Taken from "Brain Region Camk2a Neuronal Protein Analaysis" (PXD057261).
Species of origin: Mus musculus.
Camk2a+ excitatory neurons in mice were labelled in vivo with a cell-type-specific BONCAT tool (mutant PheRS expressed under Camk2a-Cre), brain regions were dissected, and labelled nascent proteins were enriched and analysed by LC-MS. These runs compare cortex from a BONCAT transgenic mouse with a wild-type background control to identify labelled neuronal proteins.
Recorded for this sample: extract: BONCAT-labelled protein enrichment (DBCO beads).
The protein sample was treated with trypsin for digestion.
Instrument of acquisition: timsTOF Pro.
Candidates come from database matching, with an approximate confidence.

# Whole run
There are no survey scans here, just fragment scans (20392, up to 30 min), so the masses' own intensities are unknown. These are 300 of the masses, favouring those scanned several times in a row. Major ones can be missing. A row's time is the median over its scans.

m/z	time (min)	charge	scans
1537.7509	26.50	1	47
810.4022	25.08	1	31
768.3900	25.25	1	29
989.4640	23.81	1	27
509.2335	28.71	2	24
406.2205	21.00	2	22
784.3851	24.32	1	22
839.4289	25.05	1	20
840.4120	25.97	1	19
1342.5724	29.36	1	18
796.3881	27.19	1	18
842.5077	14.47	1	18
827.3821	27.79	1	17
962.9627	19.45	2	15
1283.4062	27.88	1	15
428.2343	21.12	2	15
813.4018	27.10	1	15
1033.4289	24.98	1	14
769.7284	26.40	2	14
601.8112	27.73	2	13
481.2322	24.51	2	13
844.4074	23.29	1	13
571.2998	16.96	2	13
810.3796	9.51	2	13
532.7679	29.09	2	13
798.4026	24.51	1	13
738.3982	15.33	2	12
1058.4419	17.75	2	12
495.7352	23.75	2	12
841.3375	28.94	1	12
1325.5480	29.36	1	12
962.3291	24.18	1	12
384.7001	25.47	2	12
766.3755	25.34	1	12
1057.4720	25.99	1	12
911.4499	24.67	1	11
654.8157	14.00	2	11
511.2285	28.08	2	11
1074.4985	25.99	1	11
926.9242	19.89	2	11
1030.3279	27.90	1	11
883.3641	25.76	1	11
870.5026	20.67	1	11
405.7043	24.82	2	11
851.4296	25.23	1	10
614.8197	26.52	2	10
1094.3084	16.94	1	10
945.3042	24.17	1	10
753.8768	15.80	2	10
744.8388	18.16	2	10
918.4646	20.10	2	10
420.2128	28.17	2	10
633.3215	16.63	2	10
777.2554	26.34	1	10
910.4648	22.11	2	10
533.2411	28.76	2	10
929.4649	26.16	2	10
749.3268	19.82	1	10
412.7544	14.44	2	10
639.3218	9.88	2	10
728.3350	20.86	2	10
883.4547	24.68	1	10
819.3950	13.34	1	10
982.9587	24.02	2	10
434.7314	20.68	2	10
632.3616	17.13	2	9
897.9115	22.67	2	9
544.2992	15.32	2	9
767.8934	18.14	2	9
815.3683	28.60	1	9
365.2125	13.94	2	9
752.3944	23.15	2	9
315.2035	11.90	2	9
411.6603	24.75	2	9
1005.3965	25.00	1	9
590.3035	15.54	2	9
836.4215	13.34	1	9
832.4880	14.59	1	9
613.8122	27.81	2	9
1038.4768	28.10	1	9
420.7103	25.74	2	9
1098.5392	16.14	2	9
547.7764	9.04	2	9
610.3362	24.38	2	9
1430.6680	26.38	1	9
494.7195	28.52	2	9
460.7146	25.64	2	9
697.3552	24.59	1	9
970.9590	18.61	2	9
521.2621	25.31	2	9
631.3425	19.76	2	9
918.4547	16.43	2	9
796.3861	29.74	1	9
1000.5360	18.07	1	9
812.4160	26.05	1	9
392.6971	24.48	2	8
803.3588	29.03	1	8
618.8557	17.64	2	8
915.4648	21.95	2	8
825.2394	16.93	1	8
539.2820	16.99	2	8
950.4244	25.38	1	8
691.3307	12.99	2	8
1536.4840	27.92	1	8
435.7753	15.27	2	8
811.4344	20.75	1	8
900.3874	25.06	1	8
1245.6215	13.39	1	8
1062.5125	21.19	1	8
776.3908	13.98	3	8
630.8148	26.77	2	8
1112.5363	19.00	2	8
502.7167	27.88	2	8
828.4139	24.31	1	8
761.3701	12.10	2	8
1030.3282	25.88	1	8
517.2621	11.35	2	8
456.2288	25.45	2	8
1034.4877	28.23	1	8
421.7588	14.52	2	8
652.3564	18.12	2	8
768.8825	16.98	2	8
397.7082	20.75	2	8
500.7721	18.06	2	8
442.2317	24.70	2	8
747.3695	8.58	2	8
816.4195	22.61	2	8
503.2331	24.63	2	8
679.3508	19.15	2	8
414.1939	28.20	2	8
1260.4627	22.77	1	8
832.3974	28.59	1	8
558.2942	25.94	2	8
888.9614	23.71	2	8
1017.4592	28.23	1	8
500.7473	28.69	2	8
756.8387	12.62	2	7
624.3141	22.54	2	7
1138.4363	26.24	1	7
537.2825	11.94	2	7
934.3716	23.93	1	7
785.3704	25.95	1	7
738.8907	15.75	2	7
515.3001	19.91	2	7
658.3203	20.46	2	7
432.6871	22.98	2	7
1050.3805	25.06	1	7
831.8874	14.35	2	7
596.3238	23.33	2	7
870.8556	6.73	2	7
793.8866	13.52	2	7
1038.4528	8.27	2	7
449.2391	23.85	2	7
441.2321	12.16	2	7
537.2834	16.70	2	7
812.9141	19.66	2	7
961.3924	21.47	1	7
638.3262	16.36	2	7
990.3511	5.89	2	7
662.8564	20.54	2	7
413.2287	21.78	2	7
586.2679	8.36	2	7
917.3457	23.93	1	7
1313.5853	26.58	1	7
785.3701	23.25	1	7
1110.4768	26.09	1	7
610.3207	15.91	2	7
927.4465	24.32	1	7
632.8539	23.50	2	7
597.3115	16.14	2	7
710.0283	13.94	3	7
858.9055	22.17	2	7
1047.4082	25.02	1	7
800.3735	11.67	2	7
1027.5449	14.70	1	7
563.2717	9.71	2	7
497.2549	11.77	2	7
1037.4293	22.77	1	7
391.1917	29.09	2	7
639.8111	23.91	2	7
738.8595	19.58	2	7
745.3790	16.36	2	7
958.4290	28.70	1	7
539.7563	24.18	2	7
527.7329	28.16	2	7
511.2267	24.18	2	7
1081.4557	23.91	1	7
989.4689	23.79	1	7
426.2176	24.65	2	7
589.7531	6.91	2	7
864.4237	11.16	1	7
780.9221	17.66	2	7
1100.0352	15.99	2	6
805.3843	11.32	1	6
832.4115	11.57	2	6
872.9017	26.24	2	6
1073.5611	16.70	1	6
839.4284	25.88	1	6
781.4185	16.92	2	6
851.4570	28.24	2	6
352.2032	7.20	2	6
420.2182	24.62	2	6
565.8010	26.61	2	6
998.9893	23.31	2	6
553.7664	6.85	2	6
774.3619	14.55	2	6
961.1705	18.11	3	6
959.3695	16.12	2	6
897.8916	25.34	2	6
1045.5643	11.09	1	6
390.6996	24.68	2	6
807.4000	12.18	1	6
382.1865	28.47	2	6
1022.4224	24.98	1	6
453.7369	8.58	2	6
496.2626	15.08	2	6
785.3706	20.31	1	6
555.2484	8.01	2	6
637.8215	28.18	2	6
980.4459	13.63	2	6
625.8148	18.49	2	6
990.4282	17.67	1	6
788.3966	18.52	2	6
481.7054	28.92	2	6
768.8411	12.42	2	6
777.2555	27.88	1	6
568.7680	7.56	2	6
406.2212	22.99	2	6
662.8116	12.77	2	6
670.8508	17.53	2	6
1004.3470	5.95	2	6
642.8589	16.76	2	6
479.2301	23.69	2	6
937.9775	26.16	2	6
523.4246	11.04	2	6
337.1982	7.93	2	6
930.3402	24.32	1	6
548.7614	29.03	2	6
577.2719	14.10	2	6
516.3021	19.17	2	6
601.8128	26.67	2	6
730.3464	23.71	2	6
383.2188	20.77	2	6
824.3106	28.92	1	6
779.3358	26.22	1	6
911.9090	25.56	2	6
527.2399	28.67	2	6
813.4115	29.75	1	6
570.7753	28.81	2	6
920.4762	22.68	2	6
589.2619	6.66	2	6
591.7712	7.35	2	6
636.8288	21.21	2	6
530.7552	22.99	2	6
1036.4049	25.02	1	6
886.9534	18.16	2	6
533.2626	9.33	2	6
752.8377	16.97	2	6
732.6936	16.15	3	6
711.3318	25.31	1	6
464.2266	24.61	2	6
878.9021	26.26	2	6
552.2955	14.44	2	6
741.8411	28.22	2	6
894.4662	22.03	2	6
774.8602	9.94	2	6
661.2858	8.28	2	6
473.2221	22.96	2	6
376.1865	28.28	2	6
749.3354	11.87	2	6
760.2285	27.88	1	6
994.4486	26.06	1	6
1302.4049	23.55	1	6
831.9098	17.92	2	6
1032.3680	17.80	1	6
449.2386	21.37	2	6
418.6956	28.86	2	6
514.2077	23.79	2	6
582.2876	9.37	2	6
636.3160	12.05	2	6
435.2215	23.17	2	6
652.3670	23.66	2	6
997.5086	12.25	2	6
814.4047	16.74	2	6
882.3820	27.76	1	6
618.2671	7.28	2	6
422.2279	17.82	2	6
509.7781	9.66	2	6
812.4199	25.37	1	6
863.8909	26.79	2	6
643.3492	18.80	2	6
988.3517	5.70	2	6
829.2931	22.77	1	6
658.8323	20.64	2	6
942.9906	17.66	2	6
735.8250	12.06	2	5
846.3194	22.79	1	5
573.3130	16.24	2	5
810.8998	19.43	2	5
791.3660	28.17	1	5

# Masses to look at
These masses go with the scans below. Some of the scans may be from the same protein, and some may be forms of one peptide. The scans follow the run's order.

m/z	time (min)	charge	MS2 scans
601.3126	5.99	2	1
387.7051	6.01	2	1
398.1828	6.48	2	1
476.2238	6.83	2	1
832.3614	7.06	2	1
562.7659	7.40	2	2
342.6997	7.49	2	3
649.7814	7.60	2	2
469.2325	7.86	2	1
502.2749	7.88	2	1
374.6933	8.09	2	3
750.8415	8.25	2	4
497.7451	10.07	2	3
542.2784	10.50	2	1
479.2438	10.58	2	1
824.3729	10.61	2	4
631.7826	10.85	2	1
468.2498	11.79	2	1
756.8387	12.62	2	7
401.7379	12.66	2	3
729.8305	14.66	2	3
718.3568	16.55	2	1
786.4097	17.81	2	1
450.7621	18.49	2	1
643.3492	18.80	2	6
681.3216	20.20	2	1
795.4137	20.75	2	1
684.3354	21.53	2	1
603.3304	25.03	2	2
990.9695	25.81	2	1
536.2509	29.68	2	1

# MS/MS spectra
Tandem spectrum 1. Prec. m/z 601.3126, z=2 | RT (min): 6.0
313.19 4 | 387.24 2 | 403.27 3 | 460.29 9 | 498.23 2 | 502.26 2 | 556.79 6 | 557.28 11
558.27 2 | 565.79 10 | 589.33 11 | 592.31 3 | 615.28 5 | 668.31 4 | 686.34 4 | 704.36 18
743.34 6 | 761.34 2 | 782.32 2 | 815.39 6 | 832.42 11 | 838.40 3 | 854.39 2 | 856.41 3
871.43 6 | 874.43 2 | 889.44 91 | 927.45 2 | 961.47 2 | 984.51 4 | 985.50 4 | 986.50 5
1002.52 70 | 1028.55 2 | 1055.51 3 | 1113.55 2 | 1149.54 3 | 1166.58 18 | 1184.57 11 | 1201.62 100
Best hit: AQLGQDEGKQK (0.99)
From: Histidine--tRNA ligase, cytoplasmic (Hars1, Q61035)
Annotation:
mz,ion
313.19,b3
403.27,y3
460.29,y4
556.79,y10-H2O^2+
557.28,y10-NH3^2+
565.79,y10^2+
589.33,y5
592.31,precursor-H2O^2+
704.36,y6
782.32,b8-NH3
815.39,y7-NH3
832.42,y7
871.43,y8-H2O
889.44,y8
927.45,b9
984.51,y9-H2O
985.50,y9-NH3
1002.52,y9
1055.51,b10
1113.55,y10-NH3
1201.62,precursor

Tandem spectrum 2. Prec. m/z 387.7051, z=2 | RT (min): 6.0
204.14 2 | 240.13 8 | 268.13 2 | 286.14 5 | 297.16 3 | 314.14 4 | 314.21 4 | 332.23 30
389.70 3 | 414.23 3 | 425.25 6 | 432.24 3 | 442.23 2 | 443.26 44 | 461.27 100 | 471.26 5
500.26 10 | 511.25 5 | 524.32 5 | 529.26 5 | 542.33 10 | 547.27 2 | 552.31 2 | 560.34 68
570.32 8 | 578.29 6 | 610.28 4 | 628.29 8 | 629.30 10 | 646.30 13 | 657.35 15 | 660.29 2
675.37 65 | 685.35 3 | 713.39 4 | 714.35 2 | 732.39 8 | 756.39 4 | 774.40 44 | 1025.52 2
Best hit: [Acetyl]-GDVEKGK (0.99)
From: Cytochrome c, somatic (Cycs, P62897)
Annotation:
mz,ion
204.14,y2
286.14,b5^2+
314.14,b3
332.23,y3
414.23,internal-VEKG
443.26,y4-H2O
461.27,y4
542.33,y5-H2O
560.34,y5
610.28,b6-H2O
628.29,b6
657.35,y6-H2O
675.37,y6
774.40,precursor

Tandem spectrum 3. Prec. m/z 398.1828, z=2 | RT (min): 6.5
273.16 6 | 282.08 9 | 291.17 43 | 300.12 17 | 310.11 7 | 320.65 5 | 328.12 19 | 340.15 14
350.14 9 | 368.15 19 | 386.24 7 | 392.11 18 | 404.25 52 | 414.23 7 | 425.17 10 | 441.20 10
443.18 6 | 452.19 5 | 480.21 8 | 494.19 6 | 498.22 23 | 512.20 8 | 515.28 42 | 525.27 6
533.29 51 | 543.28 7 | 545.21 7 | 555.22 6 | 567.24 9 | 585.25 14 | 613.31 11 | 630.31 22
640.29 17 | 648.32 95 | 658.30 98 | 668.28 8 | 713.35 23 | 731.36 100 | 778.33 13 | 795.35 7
Best hit: M[Oxidation]DELGSK (0.99)
From: Claudin-11 (Cldn11, Q60771)
Annotation:
mz,ion
273.16,y3-H2O
291.17,y3
386.24,y4-H2O
392.11,b3
404.25,y4
441.20,b4-CH4SO
498.22,b5-CH4SO
515.28,y5-H2O
533.29,y5
585.25,b6-CH4SO
630.31,y6-H2O
648.32,y6
795.35,precursor

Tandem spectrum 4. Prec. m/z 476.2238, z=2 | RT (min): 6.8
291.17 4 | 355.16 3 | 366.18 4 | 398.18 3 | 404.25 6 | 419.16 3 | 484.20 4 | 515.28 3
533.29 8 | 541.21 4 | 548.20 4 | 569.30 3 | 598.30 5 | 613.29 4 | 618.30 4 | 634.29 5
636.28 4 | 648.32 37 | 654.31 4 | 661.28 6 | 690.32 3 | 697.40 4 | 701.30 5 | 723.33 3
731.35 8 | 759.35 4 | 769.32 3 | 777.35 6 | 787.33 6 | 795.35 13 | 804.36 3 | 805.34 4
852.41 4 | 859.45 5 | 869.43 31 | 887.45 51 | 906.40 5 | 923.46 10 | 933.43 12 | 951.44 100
Against scan 3, this peptide measures about 156.08 Da heavier. The peaks in common include that scan's y3, y4, y5 and y6. Shifted by that mass: scan 3's b3 to 548.20 (b4 here).
Best hit: [Formyl]-KM[Oxidation]DELGSK (0.90)
From: Claudin-11 (Cldn11, Q60771)
Annotation:
mz,ion
291.17,y3
355.16,b3-CH4SO
366.18,y7-CH4SO^2+
398.18,y7^2+
404.25,y4
419.16,b3
484.20,b4-CH4SO
515.28,y5-H2O
533.29,y5
548.20,b4
648.32,y6
654.31,b6-CH4SO
661.28,b5
731.35,y7-CH4SO
777.35,y7-H2O
787.33,b7-H2O
795.35,y7
805.34,b7
951.44,precursor

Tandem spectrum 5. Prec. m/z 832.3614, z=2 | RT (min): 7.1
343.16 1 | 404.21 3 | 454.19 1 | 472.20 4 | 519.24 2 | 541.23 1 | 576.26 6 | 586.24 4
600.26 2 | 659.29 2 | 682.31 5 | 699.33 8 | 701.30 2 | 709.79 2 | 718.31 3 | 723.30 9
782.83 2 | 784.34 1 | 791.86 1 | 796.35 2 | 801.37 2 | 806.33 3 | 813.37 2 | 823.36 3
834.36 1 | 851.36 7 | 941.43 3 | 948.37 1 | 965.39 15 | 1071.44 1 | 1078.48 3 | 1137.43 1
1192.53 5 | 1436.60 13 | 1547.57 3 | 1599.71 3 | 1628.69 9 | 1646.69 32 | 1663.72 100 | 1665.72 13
Best hit: VENENLNQM[Oxidation]GDQEK (0.99)
From: Metabotropic glycine receptor (Gpr158, Q8C419)
Annotation:
mz,ion
343.16,b3
404.21,y3
454.19,b4-H2O
472.20,b4
519.24,y4
576.26,y5
586.24,b5
682.31,b6-NH3
699.33,b6
709.79,y12-NH3^2+
718.31,y12^2+
723.30,y6
782.83,y13^2+
796.35,b7-NH3
813.37,b7
823.36,precursor-H2O^2+
851.36,y7
941.43,b8
948.37,y8-NH3
965.39,y8
1071.44,b9-NH3
1078.48,y9
1192.53,y10
1663.72,precursor

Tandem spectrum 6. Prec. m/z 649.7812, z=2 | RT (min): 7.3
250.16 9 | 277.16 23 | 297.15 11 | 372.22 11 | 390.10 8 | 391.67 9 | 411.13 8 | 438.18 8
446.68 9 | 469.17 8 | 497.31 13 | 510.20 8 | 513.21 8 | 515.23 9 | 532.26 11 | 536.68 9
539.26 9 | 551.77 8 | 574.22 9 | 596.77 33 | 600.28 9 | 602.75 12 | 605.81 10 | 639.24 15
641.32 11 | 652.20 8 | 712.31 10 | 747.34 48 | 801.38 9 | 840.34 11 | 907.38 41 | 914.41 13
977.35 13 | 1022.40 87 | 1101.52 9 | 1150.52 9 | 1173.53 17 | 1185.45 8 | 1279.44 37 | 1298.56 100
Best hit: IYDC[Carbamidomethyl]SQC[Carbamidomethyl]PQK (0.99)
From: Zinc finger protein 423 (Znf423, Q80TS5)
Annotation:
mz,ion
372.22,y3
515.23,y4-NH3
532.26,y4
639.24,b5
747.34,y6
907.38,y7
1022.40,y8
1185.45,y9

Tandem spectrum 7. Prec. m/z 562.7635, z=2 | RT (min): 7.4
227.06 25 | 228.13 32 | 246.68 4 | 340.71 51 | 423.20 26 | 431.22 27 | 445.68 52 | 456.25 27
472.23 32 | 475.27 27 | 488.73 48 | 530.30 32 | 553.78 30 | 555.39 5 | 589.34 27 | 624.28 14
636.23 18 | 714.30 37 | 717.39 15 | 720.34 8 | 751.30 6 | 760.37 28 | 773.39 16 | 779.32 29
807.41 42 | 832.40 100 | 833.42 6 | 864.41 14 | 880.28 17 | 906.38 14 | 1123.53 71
Best hit: not identified

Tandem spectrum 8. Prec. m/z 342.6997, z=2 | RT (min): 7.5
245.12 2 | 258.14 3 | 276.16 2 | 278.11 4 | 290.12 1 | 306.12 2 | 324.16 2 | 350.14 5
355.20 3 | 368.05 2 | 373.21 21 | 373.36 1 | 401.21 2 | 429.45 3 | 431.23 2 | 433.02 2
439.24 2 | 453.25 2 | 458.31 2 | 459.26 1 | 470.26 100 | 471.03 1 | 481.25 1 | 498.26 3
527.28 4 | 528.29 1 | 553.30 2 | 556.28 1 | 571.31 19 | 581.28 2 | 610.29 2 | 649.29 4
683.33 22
Best hit: IPTPSGI (0.35); IPTPSGL (0.35)
From: Otogelin-like protein (Otogl, F7A4A7) (or a close relative), if the peptide is right
Annotation, assuming the first:
mz,ion
258.14,y3-H2O
276.16,y3
355.20,y4-H2O
373.21,y4
553.30,b6
571.31,y6

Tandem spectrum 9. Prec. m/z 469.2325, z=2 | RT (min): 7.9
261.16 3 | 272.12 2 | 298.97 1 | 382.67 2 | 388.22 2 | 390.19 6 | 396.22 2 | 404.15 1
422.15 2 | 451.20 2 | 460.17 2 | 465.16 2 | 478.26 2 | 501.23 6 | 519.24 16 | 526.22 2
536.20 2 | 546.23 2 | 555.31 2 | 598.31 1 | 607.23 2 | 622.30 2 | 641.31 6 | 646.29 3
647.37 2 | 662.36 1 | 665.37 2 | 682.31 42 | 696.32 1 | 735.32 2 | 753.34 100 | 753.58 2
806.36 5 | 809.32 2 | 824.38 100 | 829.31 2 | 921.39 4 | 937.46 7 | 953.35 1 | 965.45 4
Best hit: IAAYEEGGK (0.99)
From: 1-phosphatidylinositol 4,5-bisphosphate phosphodiesterase beta-1 (Plcb1, Q9Z1B3)
Annotation:
mz,ion
261.16,y3
390.19,y4
422.15,internal-YEE
501.23,y5-H2O
519.24,y5
682.31,y6
735.32,y7-H2O
753.34,y7
806.36,y8-H2O
824.38,y8
937.46,precursor

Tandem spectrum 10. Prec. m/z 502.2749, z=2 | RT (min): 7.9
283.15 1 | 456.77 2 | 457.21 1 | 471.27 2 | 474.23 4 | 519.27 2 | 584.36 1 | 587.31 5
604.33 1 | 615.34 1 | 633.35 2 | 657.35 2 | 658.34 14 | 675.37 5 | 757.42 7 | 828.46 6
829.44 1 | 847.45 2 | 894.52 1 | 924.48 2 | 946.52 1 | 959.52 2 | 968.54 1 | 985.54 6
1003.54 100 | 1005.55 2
Best hit: GTAVAIC[Carbamidomethyl]RR (0.99)
From: Sarcoplasmic/endoplasmic reticulum calcium ATPase 2 (Atp2a2, O55143) (or a close relative)
Annotation:
mz,ion
474.23,y3-NH3
587.31,y4-NH3
604.33,y4
658.34,y5-NH3
675.37,y5
757.42,y6-NH3
828.46,y7-NH3
829.44,b8
946.52,y8
1003.54,precursor

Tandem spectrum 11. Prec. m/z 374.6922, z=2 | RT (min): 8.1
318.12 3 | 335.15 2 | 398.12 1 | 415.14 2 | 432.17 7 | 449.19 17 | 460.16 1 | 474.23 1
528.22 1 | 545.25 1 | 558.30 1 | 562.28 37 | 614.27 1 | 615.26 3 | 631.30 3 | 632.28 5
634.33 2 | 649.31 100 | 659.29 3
Best hit: no confident match

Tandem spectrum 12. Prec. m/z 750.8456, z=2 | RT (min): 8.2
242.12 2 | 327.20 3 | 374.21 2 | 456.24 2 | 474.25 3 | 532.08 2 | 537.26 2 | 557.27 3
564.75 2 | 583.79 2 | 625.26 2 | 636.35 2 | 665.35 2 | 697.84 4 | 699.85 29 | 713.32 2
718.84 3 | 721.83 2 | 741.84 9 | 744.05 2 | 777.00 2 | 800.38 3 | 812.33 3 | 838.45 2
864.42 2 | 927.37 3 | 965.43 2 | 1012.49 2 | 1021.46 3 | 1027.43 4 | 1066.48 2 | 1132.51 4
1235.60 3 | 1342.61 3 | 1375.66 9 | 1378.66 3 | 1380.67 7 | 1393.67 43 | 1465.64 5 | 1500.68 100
Best hit: TGTLTTNQM[Dioxidation]SVC[Carbamidomethyl]R (0.40)
From: Sarcoplasmic/endoplasmic reticulum calcium ATPase 2 (Atp2a2, O55143) (or a close relative), if the peptide is right
Annotation:
mz,ion
242.12,b3-H2O
456.24,b5-H2O
474.25,b5
564.75,y9^2+
741.84,precursor-H2O^2+
800.38,b8-NH3
812.33,y6
1027.43,y8
1342.61,y11
1500.68,precursor

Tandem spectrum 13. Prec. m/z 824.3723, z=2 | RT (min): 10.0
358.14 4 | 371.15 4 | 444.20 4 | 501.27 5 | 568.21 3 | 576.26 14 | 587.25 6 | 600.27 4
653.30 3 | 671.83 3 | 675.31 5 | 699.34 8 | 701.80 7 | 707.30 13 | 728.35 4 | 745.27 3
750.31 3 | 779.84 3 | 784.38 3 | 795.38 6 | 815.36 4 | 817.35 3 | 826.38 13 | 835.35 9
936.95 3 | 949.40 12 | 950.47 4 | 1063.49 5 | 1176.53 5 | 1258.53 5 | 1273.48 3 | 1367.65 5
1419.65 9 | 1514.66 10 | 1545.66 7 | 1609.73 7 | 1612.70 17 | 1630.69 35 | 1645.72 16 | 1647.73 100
Compared with scan 5, the neutral mass is about 15.98 Da lighter. The peaks in common include that scan's b6 and y5. Shifted by that mass: scan 5's y6 to 707.30, y8 to 949.40, y10 to 1176.53.
Best hit: VENENLNQMGDQEK (0.90)
From: Metabotropic glycine receptor (Gpr158, Q8C419)
Annotation:
mz,ion
576.26,y5
653.30,y11^2+
699.34,b6
701.80,y12-NH3^2+
707.30,y6
815.36,precursor-H2O^2+
817.35,y7-H2O
835.35,y7
949.40,y8
1176.53,y10
1647.73,precursor

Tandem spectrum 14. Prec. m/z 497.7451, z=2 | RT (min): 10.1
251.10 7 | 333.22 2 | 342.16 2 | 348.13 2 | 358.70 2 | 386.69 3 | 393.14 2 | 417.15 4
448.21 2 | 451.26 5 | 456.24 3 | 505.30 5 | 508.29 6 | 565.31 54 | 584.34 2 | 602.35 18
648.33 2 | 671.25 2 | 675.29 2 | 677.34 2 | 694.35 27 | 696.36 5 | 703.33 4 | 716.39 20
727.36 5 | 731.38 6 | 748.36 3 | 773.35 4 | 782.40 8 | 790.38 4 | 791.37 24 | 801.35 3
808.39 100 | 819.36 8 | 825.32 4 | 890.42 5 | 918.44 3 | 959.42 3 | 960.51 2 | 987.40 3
Best hit: SVNEGGYIR (0.90)
From: Zinc finger and BTB domain-containing protein 11 (Zbtb11, G5E8B9)
Annotation:
mz,ion
451.26,y3
508.29,y4
565.31,y5
694.35,y6
790.38,y7-H2O
791.37,y7-NH3
808.39,y7
Likely also present: DYNPTASVK, charge 2, m/z 497.75; its peaks: b3 393.14, y5 505.30, y6 602.35, y7 716.39

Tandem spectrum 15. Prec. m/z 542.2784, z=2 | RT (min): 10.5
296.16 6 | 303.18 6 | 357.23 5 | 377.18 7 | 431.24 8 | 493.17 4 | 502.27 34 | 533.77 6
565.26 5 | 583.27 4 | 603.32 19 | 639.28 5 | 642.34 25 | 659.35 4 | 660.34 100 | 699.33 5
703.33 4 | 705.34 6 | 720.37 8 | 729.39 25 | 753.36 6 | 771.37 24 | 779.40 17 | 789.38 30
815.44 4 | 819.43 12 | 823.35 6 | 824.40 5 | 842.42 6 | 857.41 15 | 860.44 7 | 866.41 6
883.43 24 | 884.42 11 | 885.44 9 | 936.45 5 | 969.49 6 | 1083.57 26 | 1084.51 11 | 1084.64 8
Best hit: not identified

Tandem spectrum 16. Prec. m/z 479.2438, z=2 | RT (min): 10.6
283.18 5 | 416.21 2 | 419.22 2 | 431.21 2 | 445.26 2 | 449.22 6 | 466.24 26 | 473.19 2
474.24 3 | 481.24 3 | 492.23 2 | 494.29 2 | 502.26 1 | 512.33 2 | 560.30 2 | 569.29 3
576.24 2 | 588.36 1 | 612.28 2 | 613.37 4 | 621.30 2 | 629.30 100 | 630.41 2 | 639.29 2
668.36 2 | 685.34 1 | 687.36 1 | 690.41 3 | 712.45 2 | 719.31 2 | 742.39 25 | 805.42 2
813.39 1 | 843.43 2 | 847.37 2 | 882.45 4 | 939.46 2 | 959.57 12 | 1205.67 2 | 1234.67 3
Best hit: GGTLYYQR (0.99)
From: Zinc finger and BTB domain-containing protein 11 (Zbtb11, G5E8B9)
Annotation:
mz,ion
466.24,y3
474.24,b5-H2O
612.28,y4-NH3
629.30,y4
742.39,y5
843.43,y6
882.45,y7-H2O

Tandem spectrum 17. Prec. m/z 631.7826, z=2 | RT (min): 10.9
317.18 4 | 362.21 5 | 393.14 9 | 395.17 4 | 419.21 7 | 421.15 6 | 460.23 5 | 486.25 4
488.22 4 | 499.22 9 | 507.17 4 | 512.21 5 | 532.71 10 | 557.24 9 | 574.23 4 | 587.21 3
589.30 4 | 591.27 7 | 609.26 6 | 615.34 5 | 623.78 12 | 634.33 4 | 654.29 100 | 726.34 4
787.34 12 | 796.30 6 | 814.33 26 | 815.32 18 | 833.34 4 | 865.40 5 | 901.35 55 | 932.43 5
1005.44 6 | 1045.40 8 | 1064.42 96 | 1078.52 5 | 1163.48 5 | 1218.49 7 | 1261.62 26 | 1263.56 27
Best hit: VVYSC[Carbamidomethyl]PYC[Carbamidomethyl]SK (0.99)
From: Zinc finger protein 423 (Znf423, Q80TS5)
Annotation:
mz,ion
362.21,b3
421.15,internal-C[Carbamidomethyl]PY
532.71,y8^2+
557.24,y4
609.26,b5
654.29,y5
796.30,y6-H2O
814.33,y6
901.35,y7
1064.42,y8
1163.48,y9

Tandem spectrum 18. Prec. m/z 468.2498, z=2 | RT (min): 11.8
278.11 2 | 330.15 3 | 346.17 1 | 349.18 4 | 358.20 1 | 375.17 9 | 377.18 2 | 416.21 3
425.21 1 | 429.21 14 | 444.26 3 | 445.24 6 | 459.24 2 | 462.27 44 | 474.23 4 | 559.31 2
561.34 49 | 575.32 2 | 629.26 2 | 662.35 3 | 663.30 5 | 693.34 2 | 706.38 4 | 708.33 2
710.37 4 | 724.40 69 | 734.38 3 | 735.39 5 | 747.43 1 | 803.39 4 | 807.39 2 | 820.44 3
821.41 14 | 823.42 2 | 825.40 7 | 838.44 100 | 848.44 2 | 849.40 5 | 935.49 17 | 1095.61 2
Best hit: NPYVLSDK (0.60); PNYVLSDK (0.15)
From: Leucyl-cystinyl aminopeptidase (Lnpep, Q8C129), if the peptide is right
Annotation, assuming the first:
mz,ion
349.18,y3
375.17,b3
444.26,y4-H2O
445.24,y4-NH3
459.24,precursor-H2O^2+
462.27,y4
474.23,b4
561.34,y5
706.38,y6-H2O
724.40,y6
935.49,precursor

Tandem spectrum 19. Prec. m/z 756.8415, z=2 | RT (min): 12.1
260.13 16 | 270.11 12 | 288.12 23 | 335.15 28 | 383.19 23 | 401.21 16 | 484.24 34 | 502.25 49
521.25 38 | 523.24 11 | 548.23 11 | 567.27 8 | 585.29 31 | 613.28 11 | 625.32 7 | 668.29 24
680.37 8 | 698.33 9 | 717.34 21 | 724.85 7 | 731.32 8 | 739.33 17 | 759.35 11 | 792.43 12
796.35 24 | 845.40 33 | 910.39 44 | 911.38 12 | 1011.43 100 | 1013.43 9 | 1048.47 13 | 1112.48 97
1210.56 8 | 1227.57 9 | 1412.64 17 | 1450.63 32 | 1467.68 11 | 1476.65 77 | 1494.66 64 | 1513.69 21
Best hit: [Formyl]-TGTLTTNQM[Oxidation]SVC[Carbamidomethyl]R (0.85)
From: Sarcoplasmic/endoplasmic reticulum calcium ATPase 2 (Atp2a2, O55143) (or a close relative)
Annotation:
mz,ion
260.13,a3
270.11,b3-H2O
288.12,b3
335.15,y2
383.19,b4-H2O
401.21,b4
484.24,b5-H2O
502.25,b5
521.25,y4
548.23,y9-NH3^2+
585.29,b6-H2O
613.28,y10^2+
668.29,y5
717.34,b7
796.35,y6
845.40,b8
910.39,y7
1011.43,y8
1112.48,y9

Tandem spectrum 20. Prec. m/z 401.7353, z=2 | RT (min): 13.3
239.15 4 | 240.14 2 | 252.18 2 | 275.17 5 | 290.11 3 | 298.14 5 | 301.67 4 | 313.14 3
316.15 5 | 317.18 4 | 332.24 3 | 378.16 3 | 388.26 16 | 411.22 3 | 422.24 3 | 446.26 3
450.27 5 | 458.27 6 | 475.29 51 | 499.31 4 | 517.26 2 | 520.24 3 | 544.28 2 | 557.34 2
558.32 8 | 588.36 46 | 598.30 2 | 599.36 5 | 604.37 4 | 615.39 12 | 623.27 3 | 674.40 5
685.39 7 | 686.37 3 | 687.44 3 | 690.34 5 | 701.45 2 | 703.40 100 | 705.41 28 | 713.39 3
Best hit: VDISLQK (0.98)
From: Metabotropic glycine receptor (Gpr158, Q8C419)
Annotation:
mz,ion
275.17,y2
298.14,internal-DIS-H2O
316.15,internal-DIS
388.26,y3
458.27,y4-NH3
475.29,y4
685.39,y6-H2O
686.37,y6-NH3
703.40,y6

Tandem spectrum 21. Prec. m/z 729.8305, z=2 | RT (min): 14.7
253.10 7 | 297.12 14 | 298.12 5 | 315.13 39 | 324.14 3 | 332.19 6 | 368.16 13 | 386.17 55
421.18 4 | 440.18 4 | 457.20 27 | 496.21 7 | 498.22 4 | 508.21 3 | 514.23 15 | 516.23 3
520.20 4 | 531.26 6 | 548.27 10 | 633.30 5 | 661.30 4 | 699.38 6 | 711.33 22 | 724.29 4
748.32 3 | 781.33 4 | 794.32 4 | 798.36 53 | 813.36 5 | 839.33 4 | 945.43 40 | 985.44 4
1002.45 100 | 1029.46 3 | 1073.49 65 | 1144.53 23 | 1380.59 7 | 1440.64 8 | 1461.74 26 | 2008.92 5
Best hit: [Formyl]-TGQAAGFSYTDANK (0.80); T[Formyl]GQAAGFSYTDANK (0.05)
From: Cytochrome c, somatic (Cycs, P62897)
Annotation, assuming the first:
mz,ion
297.12,b3-H2O
315.13,b3
332.19,y3
368.16,b4-H2O
386.17,b4
440.18,b5-NH3
457.20,b5
496.21,b6-H2O
514.23,b6
548.27,y5
633.30,a7
661.30,b7
711.33,y6
748.32,b8
781.33,y7-NH3
798.36,y7
945.43,y8
985.44,y9-NH3
1002.45,y9
1073.49,y10
1144.53,y11

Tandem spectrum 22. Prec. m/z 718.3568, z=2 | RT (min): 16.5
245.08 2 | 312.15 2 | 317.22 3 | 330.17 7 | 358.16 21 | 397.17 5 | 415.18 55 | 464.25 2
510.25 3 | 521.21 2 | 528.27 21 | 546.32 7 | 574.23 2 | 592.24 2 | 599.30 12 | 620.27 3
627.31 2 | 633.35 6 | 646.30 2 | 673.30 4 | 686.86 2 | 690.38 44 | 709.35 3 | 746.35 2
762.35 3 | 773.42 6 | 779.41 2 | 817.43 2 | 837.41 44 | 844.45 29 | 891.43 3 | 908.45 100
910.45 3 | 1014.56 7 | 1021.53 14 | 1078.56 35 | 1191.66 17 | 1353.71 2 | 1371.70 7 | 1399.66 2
Best hit: [Formyl]-SEIGIAM[Oxidation]GSGTAVAK (0.80); S[Formyl]EIGIAM[Oxidation]GSGTAVAK (0.05)
From: Sarcoplasmic/endoplasmic reticulum calcium ATPase 2 (Atp2a2, O55143)
Annotation, assuming the first:
mz,ion
245.08,b2
317.22,y3
330.17,a3
358.16,b3
397.17,b4-H2O
415.18,b4
510.25,b5-H2O
528.27,b5
546.32,y6
599.30,b6
633.35,y7
690.38,y8
709.35,precursor-H2O^2+
773.42,y9-CH4SO
837.41,y9
844.45,y10-CH4SO
891.43,y10-NH3
908.45,y10
1014.56,y12-CH4SO
1021.53,y11
1078.56,y12

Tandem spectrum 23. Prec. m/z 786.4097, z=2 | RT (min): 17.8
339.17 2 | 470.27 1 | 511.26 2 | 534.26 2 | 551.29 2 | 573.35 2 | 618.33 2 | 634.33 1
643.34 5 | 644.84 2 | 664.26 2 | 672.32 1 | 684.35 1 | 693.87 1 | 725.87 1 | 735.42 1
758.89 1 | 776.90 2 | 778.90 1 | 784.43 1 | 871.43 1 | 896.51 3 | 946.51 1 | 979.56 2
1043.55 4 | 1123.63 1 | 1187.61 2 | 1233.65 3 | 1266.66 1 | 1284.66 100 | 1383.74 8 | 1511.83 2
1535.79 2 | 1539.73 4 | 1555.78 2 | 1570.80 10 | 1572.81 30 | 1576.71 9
Best hit: STVPSGPPM[Oxidation]TAILER (0.90)
From: Myotubularin-related protein 5 (Sbf1, Q6ZPE2)
Annotation:
mz,ion
339.17,internal-PSGP
511.26,b6-H2O
634.33,y12-NH3^2+
946.51,y8
979.56,y9-CH4SO
1043.55,y9
1187.61,y11
1266.66,y12-H2O
1284.66,y12
1383.74,y13

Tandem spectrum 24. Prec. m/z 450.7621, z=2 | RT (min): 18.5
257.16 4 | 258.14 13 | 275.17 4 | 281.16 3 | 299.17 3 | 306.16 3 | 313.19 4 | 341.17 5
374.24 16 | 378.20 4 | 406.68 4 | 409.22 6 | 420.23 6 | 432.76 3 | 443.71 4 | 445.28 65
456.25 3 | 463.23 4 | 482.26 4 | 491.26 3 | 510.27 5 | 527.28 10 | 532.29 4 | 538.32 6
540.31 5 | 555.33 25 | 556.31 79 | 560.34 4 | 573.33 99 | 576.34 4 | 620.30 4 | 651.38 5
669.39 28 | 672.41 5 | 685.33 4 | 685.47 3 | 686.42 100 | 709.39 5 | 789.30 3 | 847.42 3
Best hit: [Formyl]-SVIQAVQK (0.65); [Formyl]-SVLQAVQK (0.25)
From: Reticulon-3 (Rtn3, Q9ES97) (or a close relative)
Annotation, assuming the first:
mz,ion
257.16,y2-H2O
258.14,y2-NH3
275.17,y2
299.17,internal-QAV
374.24,y3
445.28,y4
456.25,b4
527.28,b5
556.31,y5-NH3
573.33,y5
669.39,y6-NH3
686.42,y6

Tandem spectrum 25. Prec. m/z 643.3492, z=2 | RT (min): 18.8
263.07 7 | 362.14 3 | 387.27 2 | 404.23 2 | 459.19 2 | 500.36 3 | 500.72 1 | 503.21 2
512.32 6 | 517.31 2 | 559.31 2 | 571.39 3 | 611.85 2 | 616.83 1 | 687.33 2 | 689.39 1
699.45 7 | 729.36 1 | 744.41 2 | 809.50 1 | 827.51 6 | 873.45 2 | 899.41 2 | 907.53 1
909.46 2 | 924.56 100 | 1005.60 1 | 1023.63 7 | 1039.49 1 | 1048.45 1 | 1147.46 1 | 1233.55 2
Best hit: M[Oxidation]DVPPAILATNK (0.90)
From: Bifunctional 3'-5' exonuclease/ATP-dependent helicase WRN (Wrn, O09053)
Annotation:
mz,ion
263.07,b2
362.14,b3
512.32,y10^2+
809.50,y8-H2O
827.51,y8
907.53,y9-NH3
924.56,y9
1023.63,y10

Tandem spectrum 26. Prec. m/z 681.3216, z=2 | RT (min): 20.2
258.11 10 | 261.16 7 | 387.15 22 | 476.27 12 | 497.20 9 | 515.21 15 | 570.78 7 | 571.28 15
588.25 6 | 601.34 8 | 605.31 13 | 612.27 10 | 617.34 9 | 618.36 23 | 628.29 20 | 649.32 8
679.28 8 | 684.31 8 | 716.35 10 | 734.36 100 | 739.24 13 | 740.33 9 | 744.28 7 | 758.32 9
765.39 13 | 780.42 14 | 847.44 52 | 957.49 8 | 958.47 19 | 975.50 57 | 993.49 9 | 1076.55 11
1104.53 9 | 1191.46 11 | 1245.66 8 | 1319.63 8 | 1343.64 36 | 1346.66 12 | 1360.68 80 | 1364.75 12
Best hit: [Formyl]-ASAEQIEEEVTK (0.80); AS[Formyl]AEQIEEEVTK (0.05)
From: Histidine--tRNA ligase, cytoplasmic (Hars1, Q61035)
Annotation, assuming the first:
mz,ion
258.11,b3
387.15,b4
476.27,y4
497.20,b5-H2O
515.21,b5
605.31,y5
628.29,b6
716.35,y6-H2O
734.36,y6
847.44,y7
957.49,y8-H2O
958.47,y8-NH3
975.50,y8
1104.53,y9

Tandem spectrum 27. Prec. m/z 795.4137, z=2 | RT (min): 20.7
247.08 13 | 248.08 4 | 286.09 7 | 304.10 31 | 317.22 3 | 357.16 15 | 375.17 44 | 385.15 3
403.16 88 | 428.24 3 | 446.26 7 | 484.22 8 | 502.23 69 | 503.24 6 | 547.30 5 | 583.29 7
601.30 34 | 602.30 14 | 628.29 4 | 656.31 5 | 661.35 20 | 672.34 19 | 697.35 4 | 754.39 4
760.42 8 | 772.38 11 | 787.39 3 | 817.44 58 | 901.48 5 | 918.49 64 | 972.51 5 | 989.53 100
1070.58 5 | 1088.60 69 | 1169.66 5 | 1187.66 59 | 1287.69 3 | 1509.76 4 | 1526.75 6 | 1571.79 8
Best hit: [Formyl]-AM[Oxidation]GVVVATGVNTEIGK (0.90)
From: Sarcoplasmic/endoplasmic reticulum calcium ATPase 2 (Atp2a2, O55143)
Annotation:
mz,ion
247.08,b2
286.09,b3-H2O
304.10,b3
317.22,y3
375.17,a4
385.15,b4-H2O
403.16,b4
446.26,y4
484.22,b5-H2O
502.23,b5
547.30,y5
583.29,b6-H2O
601.30,b6
661.35,y6
672.34,b7
760.42,y7
817.44,y8
918.49,y9
989.53,y10
1070.58,y11-H2O
1088.60,y11
1169.66,y12-H2O
1187.66,y12

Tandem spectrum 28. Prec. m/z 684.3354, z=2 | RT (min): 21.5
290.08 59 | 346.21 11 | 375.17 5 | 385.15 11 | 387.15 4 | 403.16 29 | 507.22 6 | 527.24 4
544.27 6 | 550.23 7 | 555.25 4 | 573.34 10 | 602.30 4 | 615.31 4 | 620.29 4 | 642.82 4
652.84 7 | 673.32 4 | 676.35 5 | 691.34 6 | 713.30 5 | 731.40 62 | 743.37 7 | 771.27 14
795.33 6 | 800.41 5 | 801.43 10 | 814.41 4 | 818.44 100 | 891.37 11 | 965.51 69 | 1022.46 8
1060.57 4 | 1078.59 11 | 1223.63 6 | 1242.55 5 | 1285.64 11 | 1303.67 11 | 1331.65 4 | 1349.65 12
Best hit: [Formyl]-NM[Oxidation]LFSGTNIAAGK (0.85)
From: Sarcoplasmic/endoplasmic reticulum calcium ATPase 2 (Atp2a2, O55143) (or a close relative)
Annotation:
mz,ion
290.08,b2
346.21,y4
375.17,a3
385.15,b3-H2O
403.16,b3
550.23,b4
573.34,y6
731.40,y8
795.33,b7
818.44,y9
891.37,b8-H2O
965.51,y10
1022.46,b9
1060.57,y11-H2O
1078.59,y11

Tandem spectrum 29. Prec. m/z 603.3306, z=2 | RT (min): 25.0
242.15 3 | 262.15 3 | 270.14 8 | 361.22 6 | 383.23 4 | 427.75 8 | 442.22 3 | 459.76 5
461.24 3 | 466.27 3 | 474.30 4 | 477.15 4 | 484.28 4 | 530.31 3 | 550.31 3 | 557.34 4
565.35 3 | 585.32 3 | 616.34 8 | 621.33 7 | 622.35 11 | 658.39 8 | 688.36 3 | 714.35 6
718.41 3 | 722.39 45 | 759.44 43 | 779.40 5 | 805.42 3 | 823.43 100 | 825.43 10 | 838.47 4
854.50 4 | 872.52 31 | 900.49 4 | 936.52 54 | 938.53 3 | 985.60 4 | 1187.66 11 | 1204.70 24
Best hit: [Formyl]-GAILTTM[Oxidation]LVSR (0.65)
From: Calcium/calmodulin-dependent protein kinase type II subunit gamma (Camk2g, Q923T9), if the peptide is right
Annotation:
mz,ion
242.15,a3
262.15,y2
270.14,b3
361.22,y3
383.23,b4
459.76,y8-H2O^2+
461.24,internal-TM[Oxidation]LV
466.27,b5-H2O
474.30,y4
484.28,b5
557.34,y5-CH4SO
585.32,b6
621.33,y5
658.39,y6-CH4SO
714.35,b7-H2O
722.39,y6
759.44,y7-CH4SO
805.42,y7-H2O
823.43,y7
872.52,y8-CH4SO
936.52,y8
985.60,y9-CH4SO

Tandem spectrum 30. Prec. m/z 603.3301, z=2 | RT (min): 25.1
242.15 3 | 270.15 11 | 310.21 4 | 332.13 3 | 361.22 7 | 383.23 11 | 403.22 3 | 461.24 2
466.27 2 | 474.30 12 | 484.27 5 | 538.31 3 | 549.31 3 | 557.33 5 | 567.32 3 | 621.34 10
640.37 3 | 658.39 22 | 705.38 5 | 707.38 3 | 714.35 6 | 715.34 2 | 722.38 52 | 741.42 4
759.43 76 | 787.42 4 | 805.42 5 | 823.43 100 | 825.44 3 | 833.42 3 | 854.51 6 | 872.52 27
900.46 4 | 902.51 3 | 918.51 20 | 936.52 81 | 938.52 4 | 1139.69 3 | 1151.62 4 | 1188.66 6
Best hit: [Formyl]-GAILTTM[Oxidation]LVSR (0.75)
From: Calcium/calmodulin-dependent protein kinase type II subunit gamma (Camk2g, Q923T9), if the peptide is right
Annotation:
mz,ion
242.15,a3
270.15,b3
361.22,y3
383.23,b4
403.22,y7-H2O^2+
461.24,internal-TM[Oxidation]LV
466.27,b5-H2O
474.30,y4
484.27,b5
567.32,b6-H2O
621.34,y5
658.39,y6-CH4SO
714.35,b7-H2O
722.38,y6
759.43,y7-CH4SO
805.42,y7-H2O
823.43,y7
872.52,y8-CH4SO
918.51,y8-H2O
936.52,y8

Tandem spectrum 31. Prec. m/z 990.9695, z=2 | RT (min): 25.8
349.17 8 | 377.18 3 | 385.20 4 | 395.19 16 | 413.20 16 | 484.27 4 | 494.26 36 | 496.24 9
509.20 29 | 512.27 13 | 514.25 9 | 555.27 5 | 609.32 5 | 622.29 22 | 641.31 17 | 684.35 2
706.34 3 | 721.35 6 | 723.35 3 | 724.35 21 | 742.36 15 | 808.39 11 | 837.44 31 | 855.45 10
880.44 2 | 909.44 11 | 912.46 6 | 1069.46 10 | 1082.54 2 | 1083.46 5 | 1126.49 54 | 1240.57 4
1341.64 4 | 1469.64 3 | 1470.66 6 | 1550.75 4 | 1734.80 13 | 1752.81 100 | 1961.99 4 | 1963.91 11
Best hit: [Formyl]-SLPSVETLGC[Carbamidomethyl]TSVIC[Carbamidomethyl]SDK (0.90)
From: Sarcoplasmic/endoplasmic reticulum calcium ATPase 2 (Atp2a2, O55143) (or a close relative)
Annotation:
mz,ion
349.17,y3
395.19,b4-H2O
413.20,b4
484.27,a5
494.26,b5-H2O
509.20,y4
512.27,b5
514.25,internal-PSVET
622.29,y5
641.31,b6
721.35,y6
724.35,b7-H2O
742.36,b7
808.39,y7
837.44,b8-H2O
855.45,b8
909.44,y8
912.46,b9
1069.46,y9
1126.49,y10
1341.64,b13-H2O
1734.80,y16-H2O
1752.81,y16

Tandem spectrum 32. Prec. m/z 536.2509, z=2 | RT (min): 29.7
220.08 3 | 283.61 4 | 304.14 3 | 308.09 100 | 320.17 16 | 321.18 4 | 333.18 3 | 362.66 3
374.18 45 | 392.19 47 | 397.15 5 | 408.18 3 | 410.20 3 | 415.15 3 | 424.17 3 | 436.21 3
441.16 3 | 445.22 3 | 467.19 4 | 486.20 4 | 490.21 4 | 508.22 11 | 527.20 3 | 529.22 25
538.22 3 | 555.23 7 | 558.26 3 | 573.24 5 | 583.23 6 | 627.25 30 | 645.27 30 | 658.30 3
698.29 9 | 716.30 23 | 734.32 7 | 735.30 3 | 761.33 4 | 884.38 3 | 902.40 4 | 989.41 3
Best hit: no reliable match

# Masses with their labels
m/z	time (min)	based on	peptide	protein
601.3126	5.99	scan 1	AQLGQDEGKQK	Hars1
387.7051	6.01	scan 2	[Acetyl]-GDVEKGK	Cycs
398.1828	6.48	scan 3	M[Oxidation]DELGSK	Cldn11
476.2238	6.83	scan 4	[Formyl]-KM[Oxidation]DELGSK	Cldn11
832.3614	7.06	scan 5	VENENLNQM[Oxidation]GDQEK	Gpr158
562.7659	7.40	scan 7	no label	-
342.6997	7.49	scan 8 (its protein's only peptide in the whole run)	IPTPSGI (only a guess)	Otogl (or a close relative), if the peptide is right (rests on one peptide)
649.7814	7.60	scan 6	IYDC[Carbamidomethyl]SQC[Carbamidomethyl]PQK	Znf423
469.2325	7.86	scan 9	IAAYEEGGK	Plcb1
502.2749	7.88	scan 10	GTAVAIC[Carbamidomethyl]RR	Atp2a2 (or a close relative)
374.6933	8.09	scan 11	no label	-
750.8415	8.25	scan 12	TGTLTTNQM[Dioxidation]SVC[Carbamidomethyl]R (only a guess)	Atp2a2 (or a close relative), if the peptide is right
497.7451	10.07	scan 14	SVNEGGYIR	Zbtb11
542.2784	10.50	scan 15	no label	-
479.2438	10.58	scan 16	GGTLYYQR	Zbtb11
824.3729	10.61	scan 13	VENENLNQMGDQEK	Gpr158
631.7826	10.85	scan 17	VVYSC[Carbamidomethyl]PYC[Carbamidomethyl]SK	Znf423
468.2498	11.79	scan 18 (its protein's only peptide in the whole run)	NPYVLSDK (uncertain)	Lnpep, if the peptide is right (rests on one peptide)
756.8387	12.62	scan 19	[Formyl]-TGTLTTNQM[Oxidation]SVC[Carbamidomethyl]R	Atp2a2 (or a close relative)
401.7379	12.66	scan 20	VDISLQK	Gpr158
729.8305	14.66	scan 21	[Formyl]-TGQAAGFSYTDANK (site uncertain)	Cycs
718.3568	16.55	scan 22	[Formyl]-SEIGIAM[Oxidation]GSGTAVAK (site uncertain)	Atp2a2
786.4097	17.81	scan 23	STVPSGPPM[Oxidation]TAILER	Sbf1
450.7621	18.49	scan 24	[Formyl]-SVIQAVQK (I or L uncertain)	Rtn3 (or a close relative)
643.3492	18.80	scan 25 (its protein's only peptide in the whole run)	M[Oxidation]DVPPAILATNK	Wrn (rests on one peptide)
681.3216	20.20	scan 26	[Formyl]-ASAEQIEEEVTK (site uncertain)	Hars1
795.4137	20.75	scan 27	[Formyl]-AM[Oxidation]GVVVATGVNTEIGK	Atp2a2
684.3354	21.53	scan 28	[Formyl]-NM[Oxidation]LFSGTNIAAGK	Atp2a2 (or a close relative)
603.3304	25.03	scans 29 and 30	[Formyl]-GAILTTM[Oxidation]LVSR (uncertain)	Camk2g, if the peptide is right
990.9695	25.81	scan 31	[Formyl]-SLPSVETLGC[Carbamidomethyl]TSVIC[Carbamidomethyl]SDK	Atp2a2 (or a close relative)
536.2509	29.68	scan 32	no label	-

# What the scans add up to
- Scans 1 and 26: 2 peptides of Histidine--tRNA ligase, cytoplasmic (Hars1, Q61035). These scans cover residues 26-37 and 43-53 of its 509 residues.
- Scans 2 and 21: 2 peptides of Cytochrome c, somatic (Cycs, P62897). These scans cover residues 2-8 and 41-54 of its 105 residues.
- Scans 3 and 4: 2 peptides of Claudin-11 (Cldn11, Q60771). These scans cover residues 43-50 of its 207 residues.
- Scans 5, 13 and 20: 2 peptides of Metabotropic glycine receptor (Gpr158, Q8C419). These scans cover residues 306-312 and 1123-1136 of its 1200 residues.
- Scans 6 and 17: 2 peptides of Zinc finger protein 423 (Znf423, Q80TS5). These scans cover residues 415-424 and 1266-1275 of its 1292 residues.
- Scans 10, 19, 22, 27, 28 and 31: 6 peptides of Sarcoplasmic/endoplasmic reticulum calcium ATPase 2 (Atp2a2, O55143). These scans cover residues 206-234, 335-365, 629-637 and 713-727 of its 1044 residues. 4 of the peptides could also come from a close relative. Scan 12 may belong here too.
- Scans 14 and 16: 2 peptides of Zinc finger and BTB domain-containing protein 11 (Zbtb11, G5E8B9). These scans cover residues 44-51 and 508-516 of its 1050 residues.